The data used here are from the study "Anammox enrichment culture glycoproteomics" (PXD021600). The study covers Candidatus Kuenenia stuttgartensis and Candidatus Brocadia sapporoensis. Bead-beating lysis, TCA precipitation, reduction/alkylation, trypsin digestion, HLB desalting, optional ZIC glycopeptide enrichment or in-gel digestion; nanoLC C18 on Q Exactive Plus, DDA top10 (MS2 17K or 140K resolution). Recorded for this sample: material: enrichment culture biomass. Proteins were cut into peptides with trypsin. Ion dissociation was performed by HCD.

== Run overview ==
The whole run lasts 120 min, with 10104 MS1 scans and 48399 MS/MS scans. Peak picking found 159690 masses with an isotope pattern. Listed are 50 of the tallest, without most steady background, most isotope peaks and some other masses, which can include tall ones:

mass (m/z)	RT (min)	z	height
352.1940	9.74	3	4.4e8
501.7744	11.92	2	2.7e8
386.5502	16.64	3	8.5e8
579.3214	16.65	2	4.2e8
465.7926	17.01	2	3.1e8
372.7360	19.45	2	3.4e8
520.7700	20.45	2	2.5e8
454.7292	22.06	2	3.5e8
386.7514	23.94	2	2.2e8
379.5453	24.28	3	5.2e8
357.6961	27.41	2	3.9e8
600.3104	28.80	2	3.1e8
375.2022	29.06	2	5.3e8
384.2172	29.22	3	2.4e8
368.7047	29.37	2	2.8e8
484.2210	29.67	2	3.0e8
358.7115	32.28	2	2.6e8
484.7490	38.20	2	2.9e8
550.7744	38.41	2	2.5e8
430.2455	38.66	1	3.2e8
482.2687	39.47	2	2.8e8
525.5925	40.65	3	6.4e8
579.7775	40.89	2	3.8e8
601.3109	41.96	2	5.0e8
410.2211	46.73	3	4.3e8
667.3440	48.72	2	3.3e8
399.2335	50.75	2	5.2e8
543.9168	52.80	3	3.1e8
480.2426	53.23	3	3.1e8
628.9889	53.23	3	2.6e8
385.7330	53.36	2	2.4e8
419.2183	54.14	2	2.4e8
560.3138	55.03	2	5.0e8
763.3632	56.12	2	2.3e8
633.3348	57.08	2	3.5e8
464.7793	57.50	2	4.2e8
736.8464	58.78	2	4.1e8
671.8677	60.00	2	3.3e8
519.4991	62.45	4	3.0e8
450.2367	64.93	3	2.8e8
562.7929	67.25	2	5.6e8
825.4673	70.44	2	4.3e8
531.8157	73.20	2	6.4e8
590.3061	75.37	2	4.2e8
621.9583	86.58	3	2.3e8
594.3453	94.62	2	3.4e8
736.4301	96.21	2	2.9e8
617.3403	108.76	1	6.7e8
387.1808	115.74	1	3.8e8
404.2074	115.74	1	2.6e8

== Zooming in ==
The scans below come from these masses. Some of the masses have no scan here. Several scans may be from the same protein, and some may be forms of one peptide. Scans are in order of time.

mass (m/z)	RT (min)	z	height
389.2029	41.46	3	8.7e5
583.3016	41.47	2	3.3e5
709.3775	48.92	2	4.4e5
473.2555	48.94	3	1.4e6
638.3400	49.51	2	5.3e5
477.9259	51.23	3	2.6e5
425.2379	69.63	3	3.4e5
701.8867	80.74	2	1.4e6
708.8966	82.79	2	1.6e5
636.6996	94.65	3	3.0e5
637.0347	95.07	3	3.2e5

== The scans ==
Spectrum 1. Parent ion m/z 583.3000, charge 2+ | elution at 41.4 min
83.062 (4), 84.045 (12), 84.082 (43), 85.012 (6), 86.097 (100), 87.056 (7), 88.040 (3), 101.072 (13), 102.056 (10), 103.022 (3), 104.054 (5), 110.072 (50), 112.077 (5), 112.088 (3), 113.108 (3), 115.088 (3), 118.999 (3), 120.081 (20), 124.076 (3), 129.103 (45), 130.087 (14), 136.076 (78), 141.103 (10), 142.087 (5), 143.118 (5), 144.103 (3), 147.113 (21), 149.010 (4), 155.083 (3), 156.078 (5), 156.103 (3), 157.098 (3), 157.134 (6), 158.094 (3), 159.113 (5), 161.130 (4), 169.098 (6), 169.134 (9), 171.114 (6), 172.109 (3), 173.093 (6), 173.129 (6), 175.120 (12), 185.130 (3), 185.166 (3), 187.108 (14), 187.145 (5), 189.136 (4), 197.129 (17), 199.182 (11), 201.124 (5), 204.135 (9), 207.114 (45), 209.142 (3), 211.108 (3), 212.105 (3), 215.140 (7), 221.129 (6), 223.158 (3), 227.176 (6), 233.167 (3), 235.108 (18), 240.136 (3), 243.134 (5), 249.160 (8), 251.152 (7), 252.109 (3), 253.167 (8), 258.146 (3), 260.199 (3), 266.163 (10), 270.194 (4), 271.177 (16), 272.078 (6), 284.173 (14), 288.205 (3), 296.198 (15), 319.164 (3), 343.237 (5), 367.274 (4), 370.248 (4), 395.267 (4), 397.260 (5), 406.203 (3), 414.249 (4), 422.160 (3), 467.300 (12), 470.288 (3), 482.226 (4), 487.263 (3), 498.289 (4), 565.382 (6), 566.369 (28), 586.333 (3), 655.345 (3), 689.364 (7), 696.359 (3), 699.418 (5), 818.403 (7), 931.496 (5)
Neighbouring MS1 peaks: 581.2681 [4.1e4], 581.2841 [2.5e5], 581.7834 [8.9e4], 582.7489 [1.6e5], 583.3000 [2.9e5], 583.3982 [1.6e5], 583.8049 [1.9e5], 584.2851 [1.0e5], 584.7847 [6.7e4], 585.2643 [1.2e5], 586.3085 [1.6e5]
Proposed peptide: AYLEYELHK
Reliability: very strong, 99%
Not ruled out: none
Protein: Histidine--tRNA ligase (hisS, Q1PXT4, Kuenenia stuttgartiensis)
Marked peaks:
y1: 147.11
y2: 284.17
y3: 397.26
y5: 689.36
y6: 818.40
y7: 931.50
b2: 235.11
y1-H2O: 129.10
y1-NH3: 130.09
y2-H2O: 266.16
a2: 207.11
int EYE: 422.16
immonium E-H2O: 84.05
immonium K-NH3: 84.08
immonium L/I: 86.10
immonium E: 102.06
immonium H: 110.07
immonium Y: 136.08

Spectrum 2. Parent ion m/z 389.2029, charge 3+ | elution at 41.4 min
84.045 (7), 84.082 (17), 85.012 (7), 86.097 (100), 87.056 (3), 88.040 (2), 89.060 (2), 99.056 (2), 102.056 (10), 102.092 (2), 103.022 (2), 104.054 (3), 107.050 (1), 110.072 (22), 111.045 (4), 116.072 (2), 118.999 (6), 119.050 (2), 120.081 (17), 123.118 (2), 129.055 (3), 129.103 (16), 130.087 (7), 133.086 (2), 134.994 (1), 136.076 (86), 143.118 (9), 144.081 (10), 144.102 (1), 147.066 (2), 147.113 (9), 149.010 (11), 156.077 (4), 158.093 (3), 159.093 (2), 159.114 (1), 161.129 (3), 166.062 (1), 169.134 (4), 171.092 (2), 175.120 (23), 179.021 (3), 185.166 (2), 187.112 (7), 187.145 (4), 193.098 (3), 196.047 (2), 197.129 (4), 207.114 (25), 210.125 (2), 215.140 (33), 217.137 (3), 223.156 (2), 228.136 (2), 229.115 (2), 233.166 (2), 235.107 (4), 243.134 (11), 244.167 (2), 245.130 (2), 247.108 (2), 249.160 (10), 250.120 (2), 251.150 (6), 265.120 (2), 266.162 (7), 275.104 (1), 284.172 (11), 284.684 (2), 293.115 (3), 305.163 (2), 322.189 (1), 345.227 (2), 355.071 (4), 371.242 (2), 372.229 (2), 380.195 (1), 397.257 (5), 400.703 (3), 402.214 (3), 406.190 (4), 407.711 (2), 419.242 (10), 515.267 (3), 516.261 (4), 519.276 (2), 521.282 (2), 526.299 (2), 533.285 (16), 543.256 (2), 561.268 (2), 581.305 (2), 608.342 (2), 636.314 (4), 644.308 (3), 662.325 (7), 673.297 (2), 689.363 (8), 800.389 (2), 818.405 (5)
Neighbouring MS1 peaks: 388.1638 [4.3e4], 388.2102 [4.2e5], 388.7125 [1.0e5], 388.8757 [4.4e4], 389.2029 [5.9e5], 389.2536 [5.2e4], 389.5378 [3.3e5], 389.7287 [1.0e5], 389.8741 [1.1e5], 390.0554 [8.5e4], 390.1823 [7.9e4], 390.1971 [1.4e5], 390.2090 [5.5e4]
Same neutral mass as scan 1, in a different charge state and at about the same time. The peaks in common include scan 1's b2, y1, y2, y3, y5 and y6.
Proposed peptide: AYLEYELHK
Reliability: very strong, 99%
Not ruled out: none
Protein: Histidine--tRNA ligase (hisS, Q1PXT4, Kuenenia stuttgartiensis)
Marked peaks:
y1: 147.11
y2: 284.17
y3: 397.26
y4: 526.30
y5: 689.36
y6: 818.41
b2: 235.11
y1-H2O: 129.10
y1-NH3: 130.09
y2-H2O: 266.16
y6-H2O: 800.39
y6-H2O 2+: 400.70
a2: 207.11
int LE-CO: 215.14
int LH-CO: 223.16
int LE: 243.13
int LH: 251.15
int EY-CO: 265.12
int EY-H2O: 275.10
int EY: 293.12
int ELH: 380.20
int YELH: 543.26
immonium E-H2O: 84.05
immonium K-NH3: 84.08
immonium L/I: 86.10
immonium E: 102.06
immonium H: 110.07
immonium Y: 136.08

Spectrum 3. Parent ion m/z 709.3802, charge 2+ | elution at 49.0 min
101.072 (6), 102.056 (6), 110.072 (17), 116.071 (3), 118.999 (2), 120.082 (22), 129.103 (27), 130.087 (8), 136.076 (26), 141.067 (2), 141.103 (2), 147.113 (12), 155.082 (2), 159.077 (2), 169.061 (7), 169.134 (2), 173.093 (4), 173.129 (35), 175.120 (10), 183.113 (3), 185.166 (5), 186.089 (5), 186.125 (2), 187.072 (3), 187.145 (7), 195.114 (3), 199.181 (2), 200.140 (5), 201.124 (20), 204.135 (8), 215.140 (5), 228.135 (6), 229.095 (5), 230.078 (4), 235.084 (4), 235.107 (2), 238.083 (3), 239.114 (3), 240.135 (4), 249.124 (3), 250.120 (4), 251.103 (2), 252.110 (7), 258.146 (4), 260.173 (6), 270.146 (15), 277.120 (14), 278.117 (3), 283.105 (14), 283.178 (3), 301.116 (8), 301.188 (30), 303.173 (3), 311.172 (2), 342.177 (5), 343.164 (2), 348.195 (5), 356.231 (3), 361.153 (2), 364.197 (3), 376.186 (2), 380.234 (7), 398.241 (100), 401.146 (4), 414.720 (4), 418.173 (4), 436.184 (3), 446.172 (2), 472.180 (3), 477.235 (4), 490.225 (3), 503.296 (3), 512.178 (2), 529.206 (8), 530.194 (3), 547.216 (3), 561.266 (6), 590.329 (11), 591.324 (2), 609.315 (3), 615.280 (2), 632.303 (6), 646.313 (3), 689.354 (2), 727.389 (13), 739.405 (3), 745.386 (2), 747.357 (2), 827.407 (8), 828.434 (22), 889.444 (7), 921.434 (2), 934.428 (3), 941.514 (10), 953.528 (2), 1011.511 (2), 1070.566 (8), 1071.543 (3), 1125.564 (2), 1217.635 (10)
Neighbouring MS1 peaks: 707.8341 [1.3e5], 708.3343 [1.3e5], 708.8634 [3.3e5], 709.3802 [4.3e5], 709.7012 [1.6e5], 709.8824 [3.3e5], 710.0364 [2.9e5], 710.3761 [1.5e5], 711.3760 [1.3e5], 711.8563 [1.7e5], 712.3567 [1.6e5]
Proposed peptide: TVFEITHSSLGAR
Reliability: very strong, 99%
Not ruled out: none
Protein: Histidine--tRNA ligase (hisS, Q1PXT4, Kuenenia stuttgartiensis)
Marked peaks:
y1: 175.12
y3: 303.17
y5: 503.30
y7: 727.39
y7 2+: 364.20
y9: 941.51
y10: 1070.57
y11: 1217.64
y11 2+: 609.32
b2: 201.12
b3: 348.20
b4: 477.24
b5: 590.33
b7: 828.43
b7 2+: 414.72
b2-H2O: 183.11
a2: 173.13
int SLG-H2O: 240.14
int SLG: 258.15
int VFE: 376.19
immonium E: 102.06
immonium H: 110.07
immonium F: 120.08

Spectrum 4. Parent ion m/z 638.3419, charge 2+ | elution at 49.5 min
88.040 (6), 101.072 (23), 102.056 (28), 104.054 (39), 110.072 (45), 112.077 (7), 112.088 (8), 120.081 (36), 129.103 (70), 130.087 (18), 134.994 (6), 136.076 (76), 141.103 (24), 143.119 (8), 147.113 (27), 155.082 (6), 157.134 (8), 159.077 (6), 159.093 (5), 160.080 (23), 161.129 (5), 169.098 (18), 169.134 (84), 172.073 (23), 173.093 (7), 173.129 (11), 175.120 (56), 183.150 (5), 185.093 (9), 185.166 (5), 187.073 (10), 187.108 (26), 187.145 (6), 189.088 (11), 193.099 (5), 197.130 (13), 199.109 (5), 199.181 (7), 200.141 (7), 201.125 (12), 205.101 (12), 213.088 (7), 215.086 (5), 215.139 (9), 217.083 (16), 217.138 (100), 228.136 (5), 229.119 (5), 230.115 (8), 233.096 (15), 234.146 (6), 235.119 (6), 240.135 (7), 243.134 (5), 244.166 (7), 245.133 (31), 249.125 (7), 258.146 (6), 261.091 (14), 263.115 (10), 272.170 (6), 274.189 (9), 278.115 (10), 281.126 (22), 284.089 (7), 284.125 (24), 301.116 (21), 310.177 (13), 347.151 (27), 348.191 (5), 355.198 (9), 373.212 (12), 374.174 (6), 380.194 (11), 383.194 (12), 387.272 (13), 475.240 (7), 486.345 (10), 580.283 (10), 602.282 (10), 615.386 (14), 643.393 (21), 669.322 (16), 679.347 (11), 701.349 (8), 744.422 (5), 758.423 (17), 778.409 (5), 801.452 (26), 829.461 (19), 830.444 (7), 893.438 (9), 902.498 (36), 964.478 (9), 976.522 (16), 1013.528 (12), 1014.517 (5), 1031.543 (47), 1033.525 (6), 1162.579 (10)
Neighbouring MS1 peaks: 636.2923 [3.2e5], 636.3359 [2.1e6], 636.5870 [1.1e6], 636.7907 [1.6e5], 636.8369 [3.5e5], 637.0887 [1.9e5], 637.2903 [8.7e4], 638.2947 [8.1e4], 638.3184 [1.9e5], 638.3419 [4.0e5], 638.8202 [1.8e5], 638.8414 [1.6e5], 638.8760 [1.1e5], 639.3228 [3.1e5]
Proposed peptide: IMETGEEVIVR
Reliability: strong, 90%
Not ruled out: none
Protein: Histidine--tRNA ligase (hisS, Q1PXT4, Kuenenia stuttgartiensis)
Marked peaks:
y1: 175.12
y2: 274.19
y3: 387.27
y4: 486.35
y5: 615.39
y6: 744.42
y7: 801.45
y8: 902.50
y9: 1031.54
y10: 1162.58
b2: 245.13
b3: 374.17
y9-H2O: 1013.53
y9-NH3: 1014.52
a2: 217.14
immonium E: 102.06
immonium M: 104.05
immonium R-NH3: 112.09
Probably co-isolated: DVPADVVTMNSK, 2+, precursor 638.32. Ions: y1 147.11, y2 234.15, y3 348.19, b4 383.19, y5 580.28, y6 679.35, y8 893.44, y9 964.48

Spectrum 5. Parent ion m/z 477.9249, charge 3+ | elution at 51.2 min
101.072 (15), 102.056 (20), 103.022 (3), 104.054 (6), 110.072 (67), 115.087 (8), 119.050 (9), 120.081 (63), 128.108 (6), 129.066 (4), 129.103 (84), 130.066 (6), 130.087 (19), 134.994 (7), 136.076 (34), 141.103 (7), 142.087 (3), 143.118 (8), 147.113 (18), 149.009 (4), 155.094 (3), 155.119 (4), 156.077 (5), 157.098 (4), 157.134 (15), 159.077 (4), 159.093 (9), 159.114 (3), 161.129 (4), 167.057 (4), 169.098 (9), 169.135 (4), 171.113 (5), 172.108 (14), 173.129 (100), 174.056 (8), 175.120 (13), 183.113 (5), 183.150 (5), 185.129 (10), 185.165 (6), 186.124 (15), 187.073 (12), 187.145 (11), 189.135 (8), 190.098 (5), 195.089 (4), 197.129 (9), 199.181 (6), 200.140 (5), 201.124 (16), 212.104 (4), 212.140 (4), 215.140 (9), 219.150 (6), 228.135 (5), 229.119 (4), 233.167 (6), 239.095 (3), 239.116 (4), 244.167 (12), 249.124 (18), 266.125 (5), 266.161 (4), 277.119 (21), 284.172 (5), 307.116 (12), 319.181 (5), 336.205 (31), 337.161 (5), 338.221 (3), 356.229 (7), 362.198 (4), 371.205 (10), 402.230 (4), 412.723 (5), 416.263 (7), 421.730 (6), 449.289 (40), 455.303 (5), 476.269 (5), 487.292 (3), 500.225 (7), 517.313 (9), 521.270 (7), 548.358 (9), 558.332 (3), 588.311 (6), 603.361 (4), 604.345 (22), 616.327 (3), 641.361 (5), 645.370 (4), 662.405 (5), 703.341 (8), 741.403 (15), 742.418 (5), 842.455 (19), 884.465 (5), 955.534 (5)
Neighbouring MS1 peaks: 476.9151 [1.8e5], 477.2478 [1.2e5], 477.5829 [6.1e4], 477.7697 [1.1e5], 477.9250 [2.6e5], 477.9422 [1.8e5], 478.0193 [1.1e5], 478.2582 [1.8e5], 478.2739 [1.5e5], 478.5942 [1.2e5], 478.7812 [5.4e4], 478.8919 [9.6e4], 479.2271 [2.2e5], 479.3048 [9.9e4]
Relative to scan 3, the neutral mass is about 14.01 Da heavier. Shared peaks include that scan's b2. Shifted by that mass, divided by the ion's charge: scan 3's y5 to 517.31, y7 to 741.40, y7 2+ to 371.21, y9 to 955.53, y11 2+ to 616.33.
Proposed peptide: TVFEITHSSLGAR(+14.02)
Reliability: moderate, 75%
Not ruled out: none
Protein: Histidine--tRNA ligase (hisS, Q1PXT4, Kuenenia stuttgartiensis), if the peptide is right
Marked peaks:
y1: 189.14
y5: 517.31
y6: 604.35
y7: 741.40
y7 2+: 371.21
y8: 842.46
y8 2+: 421.73
y9: 955.53
y11 2+: 616.33
b2: 201.12
y1-NH3: 172.11
y7-H2O 2+: 362.20
y8-H2O 2+: 412.72
b2-H2O: 183.11
a2: 173.13
immonium E: 102.06
immonium H: 110.07
immonium F: 120.08

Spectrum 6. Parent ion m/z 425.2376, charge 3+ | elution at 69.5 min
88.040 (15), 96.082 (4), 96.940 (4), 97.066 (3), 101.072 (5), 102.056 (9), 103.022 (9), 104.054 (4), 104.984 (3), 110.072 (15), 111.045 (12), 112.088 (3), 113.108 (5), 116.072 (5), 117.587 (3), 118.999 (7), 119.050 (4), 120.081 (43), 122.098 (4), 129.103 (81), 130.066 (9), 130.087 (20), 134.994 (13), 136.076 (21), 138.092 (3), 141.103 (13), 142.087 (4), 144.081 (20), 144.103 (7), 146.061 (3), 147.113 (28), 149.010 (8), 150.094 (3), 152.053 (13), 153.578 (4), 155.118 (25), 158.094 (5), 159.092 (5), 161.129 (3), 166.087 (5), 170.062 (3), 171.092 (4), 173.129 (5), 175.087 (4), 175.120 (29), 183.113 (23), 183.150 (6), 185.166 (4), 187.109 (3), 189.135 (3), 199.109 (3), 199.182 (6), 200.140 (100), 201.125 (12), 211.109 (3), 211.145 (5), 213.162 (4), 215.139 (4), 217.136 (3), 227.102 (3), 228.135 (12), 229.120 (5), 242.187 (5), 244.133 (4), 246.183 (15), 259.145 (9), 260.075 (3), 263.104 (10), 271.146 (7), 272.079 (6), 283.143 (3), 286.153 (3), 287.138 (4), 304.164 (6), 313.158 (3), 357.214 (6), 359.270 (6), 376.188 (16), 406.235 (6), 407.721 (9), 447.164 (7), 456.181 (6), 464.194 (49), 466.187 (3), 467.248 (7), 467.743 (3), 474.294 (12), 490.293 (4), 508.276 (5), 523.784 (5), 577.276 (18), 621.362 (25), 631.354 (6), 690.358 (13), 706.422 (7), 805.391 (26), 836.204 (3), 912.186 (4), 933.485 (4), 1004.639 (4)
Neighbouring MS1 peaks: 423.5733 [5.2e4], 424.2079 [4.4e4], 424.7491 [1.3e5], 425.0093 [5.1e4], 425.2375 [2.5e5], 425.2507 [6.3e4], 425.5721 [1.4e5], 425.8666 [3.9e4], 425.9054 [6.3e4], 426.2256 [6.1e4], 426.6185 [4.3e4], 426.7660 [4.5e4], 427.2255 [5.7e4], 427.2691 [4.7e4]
Proposed peptide: NIIKDILC(+57.02)ER
Reliability: very strong, 99%
Not ruled out: none
Protein: Histidine--tRNA ligase (hisS, Q1PXT4, Kuenenia stuttgartiensis)
Marked peaks:
y1: 175.12
y2: 304.16
y3: 464.19
y4: 577.28
y5: 690.36
y6: 805.39
y7: 933.49
y7 2+: 467.25
y8 2+: 523.78
b2: 228.14
y1-NH3: 158.09
y2-H2O: 286.15
y2-NH3: 287.14
y3-NH3: 447.16
b2-NH3: 211.11
a2: 200.14
int IKD: 357.21
immonium D: 88.04
immonium E: 102.06
immonium R-NH3: 112.09

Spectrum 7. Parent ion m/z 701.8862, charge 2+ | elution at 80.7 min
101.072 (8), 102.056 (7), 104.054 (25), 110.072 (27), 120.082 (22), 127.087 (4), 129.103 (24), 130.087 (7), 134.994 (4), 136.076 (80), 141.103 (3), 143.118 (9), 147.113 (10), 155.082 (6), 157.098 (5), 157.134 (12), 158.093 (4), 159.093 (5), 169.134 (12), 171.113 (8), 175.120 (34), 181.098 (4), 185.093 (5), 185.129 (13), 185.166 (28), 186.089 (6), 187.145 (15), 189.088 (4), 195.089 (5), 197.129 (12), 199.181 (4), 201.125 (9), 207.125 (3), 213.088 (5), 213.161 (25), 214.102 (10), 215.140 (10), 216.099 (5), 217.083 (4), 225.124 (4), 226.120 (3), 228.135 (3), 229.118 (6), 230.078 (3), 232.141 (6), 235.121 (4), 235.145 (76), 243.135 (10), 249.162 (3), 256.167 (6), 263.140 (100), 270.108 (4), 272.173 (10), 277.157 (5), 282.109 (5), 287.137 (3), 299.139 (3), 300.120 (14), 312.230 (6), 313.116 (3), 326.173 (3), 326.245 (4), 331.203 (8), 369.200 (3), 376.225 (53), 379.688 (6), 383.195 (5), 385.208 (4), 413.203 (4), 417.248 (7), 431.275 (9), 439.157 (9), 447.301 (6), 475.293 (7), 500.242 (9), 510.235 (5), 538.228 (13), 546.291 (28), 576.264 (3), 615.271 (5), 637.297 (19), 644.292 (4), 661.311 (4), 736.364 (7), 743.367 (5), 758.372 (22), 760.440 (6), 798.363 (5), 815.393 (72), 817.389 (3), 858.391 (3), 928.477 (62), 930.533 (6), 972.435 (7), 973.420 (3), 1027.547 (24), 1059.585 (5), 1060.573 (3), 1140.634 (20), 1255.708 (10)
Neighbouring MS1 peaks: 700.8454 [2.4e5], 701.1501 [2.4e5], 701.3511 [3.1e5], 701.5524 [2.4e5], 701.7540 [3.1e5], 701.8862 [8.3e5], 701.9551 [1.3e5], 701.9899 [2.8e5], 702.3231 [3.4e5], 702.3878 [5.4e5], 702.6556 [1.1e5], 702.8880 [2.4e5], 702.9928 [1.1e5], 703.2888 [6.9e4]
Proposed peptide: YVLVLGPDELER
Reliability: very strong, 99%
Not ruled out: none
Protein: Histidine--tRNA ligase (hisS, Q1PXT4, Kuenenia stuttgartiensis)
Marked peaks:
y1: 175.12
y3: 417.25
y4: 546.29
y5: 661.31
y6: 758.37
y6 2+: 379.69
y7: 815.39
y8: 928.48
y9: 1027.55
y10: 1140.63
b2: 263.14
b3: 376.23
b4: 475.29
y1-NH3: 158.09
y2-NH3: 287.14
y5-NH3: 644.29
y7-NH3: 798.36
a2: 235.15
a4: 447.30
int GP-CO: 127.09
int LG-CO: 143.12
int GP: 155.08
int LG: 171.11
int PD-CO: 185.09
int VL-CO: 185.17
int PD: 213.09
int VL: 213.16
int EL-CO: 215.14
int EL-H2O: 225.12
int EL: 243.14
int GPD: 270.11
int VLV: 312.23
int LVL: 326.25
int LGPD: 383.20
immonium E: 102.06
immonium Y: 136.08

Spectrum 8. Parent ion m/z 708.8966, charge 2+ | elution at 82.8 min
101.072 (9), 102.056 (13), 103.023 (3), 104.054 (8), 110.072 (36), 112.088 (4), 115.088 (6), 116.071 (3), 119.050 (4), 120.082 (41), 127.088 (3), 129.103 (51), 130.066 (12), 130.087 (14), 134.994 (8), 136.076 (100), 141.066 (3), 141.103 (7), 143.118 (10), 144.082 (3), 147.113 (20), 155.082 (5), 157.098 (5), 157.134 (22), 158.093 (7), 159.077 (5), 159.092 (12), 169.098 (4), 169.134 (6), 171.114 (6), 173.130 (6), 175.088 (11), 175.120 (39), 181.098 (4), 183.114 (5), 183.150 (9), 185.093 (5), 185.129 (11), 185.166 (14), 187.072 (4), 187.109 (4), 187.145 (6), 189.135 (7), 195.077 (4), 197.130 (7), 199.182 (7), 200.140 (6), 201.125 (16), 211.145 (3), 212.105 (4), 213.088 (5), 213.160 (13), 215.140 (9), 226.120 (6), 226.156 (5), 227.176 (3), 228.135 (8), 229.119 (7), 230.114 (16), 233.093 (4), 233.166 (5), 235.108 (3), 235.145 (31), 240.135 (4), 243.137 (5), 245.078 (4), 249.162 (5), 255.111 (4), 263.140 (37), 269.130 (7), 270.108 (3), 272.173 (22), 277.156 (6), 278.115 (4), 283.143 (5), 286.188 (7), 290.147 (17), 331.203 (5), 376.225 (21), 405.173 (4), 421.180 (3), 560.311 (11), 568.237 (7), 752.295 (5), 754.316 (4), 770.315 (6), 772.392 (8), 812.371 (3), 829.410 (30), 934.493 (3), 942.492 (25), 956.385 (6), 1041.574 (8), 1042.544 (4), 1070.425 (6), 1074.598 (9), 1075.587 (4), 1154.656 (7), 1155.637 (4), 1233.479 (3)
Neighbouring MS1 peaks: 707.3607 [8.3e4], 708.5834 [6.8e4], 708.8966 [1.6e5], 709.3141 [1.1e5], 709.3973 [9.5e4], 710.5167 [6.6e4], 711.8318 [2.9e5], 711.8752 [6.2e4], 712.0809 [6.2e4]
Proposed peptide: YVLVLGPDELE(+14.02)R
Reliability: weak, 45%
Not ruled out: YVLVLGPDE(+14.02)LER (weak, 45%)
Too few site-determining ions to place the modification firmly.
Protein: Histidine--tRNA ligase (hisS, Q1PXT4, Kuenenia stuttgartiensis)
Marked peaks (best match):
y1: 175.12
y4: 560.31
y6: 772.39
y7: 829.41
y8: 942.49
y9: 1041.57
y10: 1154.66
b2: 263.14
b3: 376.23
y1-NH3: 158.09
y7-NH3: 812.37
a2: 235.15
int GPD: 270.11
immonium E: 102.06
immonium R-NH3: 112.09
immonium Y: 136.08

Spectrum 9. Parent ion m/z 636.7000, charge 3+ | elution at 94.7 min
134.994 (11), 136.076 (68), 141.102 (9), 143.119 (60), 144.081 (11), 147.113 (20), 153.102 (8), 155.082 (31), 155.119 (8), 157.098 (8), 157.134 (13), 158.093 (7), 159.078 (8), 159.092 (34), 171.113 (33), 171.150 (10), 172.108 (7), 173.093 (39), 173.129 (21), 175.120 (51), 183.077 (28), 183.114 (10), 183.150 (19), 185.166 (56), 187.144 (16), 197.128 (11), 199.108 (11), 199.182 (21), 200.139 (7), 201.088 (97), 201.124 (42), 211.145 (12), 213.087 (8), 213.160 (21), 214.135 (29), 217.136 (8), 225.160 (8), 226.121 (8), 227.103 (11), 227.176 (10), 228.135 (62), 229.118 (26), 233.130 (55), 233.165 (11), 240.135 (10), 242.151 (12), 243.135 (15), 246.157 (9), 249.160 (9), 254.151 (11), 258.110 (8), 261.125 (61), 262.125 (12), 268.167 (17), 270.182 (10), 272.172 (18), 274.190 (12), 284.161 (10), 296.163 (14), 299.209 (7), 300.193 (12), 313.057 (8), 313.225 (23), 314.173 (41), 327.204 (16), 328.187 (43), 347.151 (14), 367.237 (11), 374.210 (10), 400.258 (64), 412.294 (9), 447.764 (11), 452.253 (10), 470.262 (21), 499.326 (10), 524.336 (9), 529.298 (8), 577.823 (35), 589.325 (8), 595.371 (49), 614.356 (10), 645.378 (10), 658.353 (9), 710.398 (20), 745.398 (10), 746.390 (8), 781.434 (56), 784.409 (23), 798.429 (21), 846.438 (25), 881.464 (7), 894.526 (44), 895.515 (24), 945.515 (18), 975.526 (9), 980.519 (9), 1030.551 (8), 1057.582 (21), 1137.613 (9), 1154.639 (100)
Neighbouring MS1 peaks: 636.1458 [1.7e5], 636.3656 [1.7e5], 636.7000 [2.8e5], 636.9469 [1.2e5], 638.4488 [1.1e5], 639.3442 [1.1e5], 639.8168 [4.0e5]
Proposed peptide: EALVGIGIPYIADAHLVR at M+1
Reliability: very strong, 99%
Not ruled out: none
Protein: Histidine--tRNA ligase (hisS, Q1PXT4, Kuenenia stuttgartiensis)
Marked peaks:
y1: 175.12
y2: 274.19
y4: 524.34
y5: 595.37
y6: 710.40
y7: 781.43
y8: 894.53
y8 2+: 447.76
y9: 1057.58
y9 2+: 529.30
y10: 1154.64
y10 2+: 577.82
b2: 201.09
b3: 314.17
b5: 470.26
y1-NH3: 158.09
y10-NH3: 1137.61
b2-H2O: 183.08
b3-H2O: 296.16
b5-H2O: 452.25
a2: 173.09
int GIG: 228.14
int ADA: 258.11
int GIP: 268.17
int LVG: 270.18
int VGIG: 327.20
int IPY: 374.21
immonium Y: 136.08

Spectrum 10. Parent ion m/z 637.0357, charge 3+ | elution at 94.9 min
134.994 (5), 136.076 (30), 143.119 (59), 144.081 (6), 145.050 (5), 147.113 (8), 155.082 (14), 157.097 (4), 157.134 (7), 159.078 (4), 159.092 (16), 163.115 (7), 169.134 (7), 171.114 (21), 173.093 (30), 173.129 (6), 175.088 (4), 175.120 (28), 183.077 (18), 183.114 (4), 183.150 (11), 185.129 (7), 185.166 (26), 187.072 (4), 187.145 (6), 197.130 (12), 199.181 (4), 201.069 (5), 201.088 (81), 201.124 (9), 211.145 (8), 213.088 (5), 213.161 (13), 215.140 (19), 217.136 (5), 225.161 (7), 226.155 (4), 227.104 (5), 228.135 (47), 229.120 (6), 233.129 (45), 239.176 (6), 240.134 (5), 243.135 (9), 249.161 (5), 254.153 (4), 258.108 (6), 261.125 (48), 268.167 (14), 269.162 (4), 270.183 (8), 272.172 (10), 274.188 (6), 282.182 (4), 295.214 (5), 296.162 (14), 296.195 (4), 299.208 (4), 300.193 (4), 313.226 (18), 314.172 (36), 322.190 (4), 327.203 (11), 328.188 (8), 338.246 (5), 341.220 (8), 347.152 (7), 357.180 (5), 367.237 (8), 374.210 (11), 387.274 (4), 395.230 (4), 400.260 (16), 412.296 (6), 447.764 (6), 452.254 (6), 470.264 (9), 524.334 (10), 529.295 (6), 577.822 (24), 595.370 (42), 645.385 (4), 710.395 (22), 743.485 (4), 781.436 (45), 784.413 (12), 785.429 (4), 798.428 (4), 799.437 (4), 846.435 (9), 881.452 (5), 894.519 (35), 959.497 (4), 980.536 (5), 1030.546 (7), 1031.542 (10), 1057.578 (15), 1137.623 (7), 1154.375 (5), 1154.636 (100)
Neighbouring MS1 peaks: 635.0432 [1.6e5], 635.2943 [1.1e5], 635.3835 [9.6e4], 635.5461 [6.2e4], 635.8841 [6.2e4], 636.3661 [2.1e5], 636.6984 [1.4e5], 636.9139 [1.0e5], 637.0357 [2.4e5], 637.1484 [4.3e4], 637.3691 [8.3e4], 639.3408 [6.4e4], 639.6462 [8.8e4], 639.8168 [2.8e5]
Proposed peptide: EALVGIGIPYIADAHLVR at M+2
Reliability: very strong, 99%
Not ruled out: none
Protein: Histidine--tRNA ligase (hisS, Q1PXT4, Kuenenia stuttgartiensis)
Marked peaks:
y1: 175.12
y2: 274.19
y3: 387.27
y4: 524.33
y5: 595.37
y6: 710.40
y7: 781.44
y8: 894.52
y8 2+: 447.76
y9: 1057.58
y9 2+: 529.30
y10: 1154.64
y10 2+: 577.82
b2: 201.09
b3: 314.17
b5: 470.26
b2-H2O: 183.08
b3-H2O: 296.16
b4-H2O: 395.23
b5-H2O: 452.25
a2: 173.09
int GI-CO: 143.12
int VG: 157.10
int AL-CO: 157.13
int AD-CO: 159.08
int GI: 171.11
int IP-CO: 183.15
int AL: 185.13
int LV-CO: 185.17
int AD: 187.07
int IP: 211.15
int LV: 213.16
int GIG: 228.14
int PY-CO: 233.13
int ADA: 258.11
int PY: 261.13
int GIP: 268.17
int LVG: 270.18
int AHL: 322.19
int VGIG: 327.20
int ALVG: 341.22
int IPY: 374.21
immonium Y: 136.08

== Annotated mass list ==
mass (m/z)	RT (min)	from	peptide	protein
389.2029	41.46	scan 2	AYLEYELHK	hisS
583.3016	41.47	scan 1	AYLEYELHK	hisS
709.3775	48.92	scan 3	TVFEITHSSLGAR	hisS
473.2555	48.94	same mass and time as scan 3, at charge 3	TVFEITHSSLGAR	hisS
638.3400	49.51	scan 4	IMETGEEVIVR	hisS
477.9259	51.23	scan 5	TVFEITHSSLGAR(+14.02) (uncertain)	hisS, if the peptide is right
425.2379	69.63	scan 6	NIIKDILC(+57.02)ER	hisS
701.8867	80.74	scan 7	YVLVLGPDELER	hisS
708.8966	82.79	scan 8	YVLVLGPDELE(+14.02)R (site uncertain)	hisS
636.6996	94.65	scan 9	EALVGIGIPYIADAHLVR at M+1	hisS
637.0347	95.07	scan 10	EALVGIGIPYIADAHLVR at M+2	hisS

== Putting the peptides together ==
- Scans 1, 2, 3, 4, 6, 7, 8, 9 and 10: 6 peptides of Histidine--tRNA ligase (hisS, Q1PXT4, Kuenenia stuttgartiensis). These scans cover residues 99-107, 187-196, 250-267, 275-287, 396-407 and 414-424 of its 436 residues. Scan 5 may belong here too.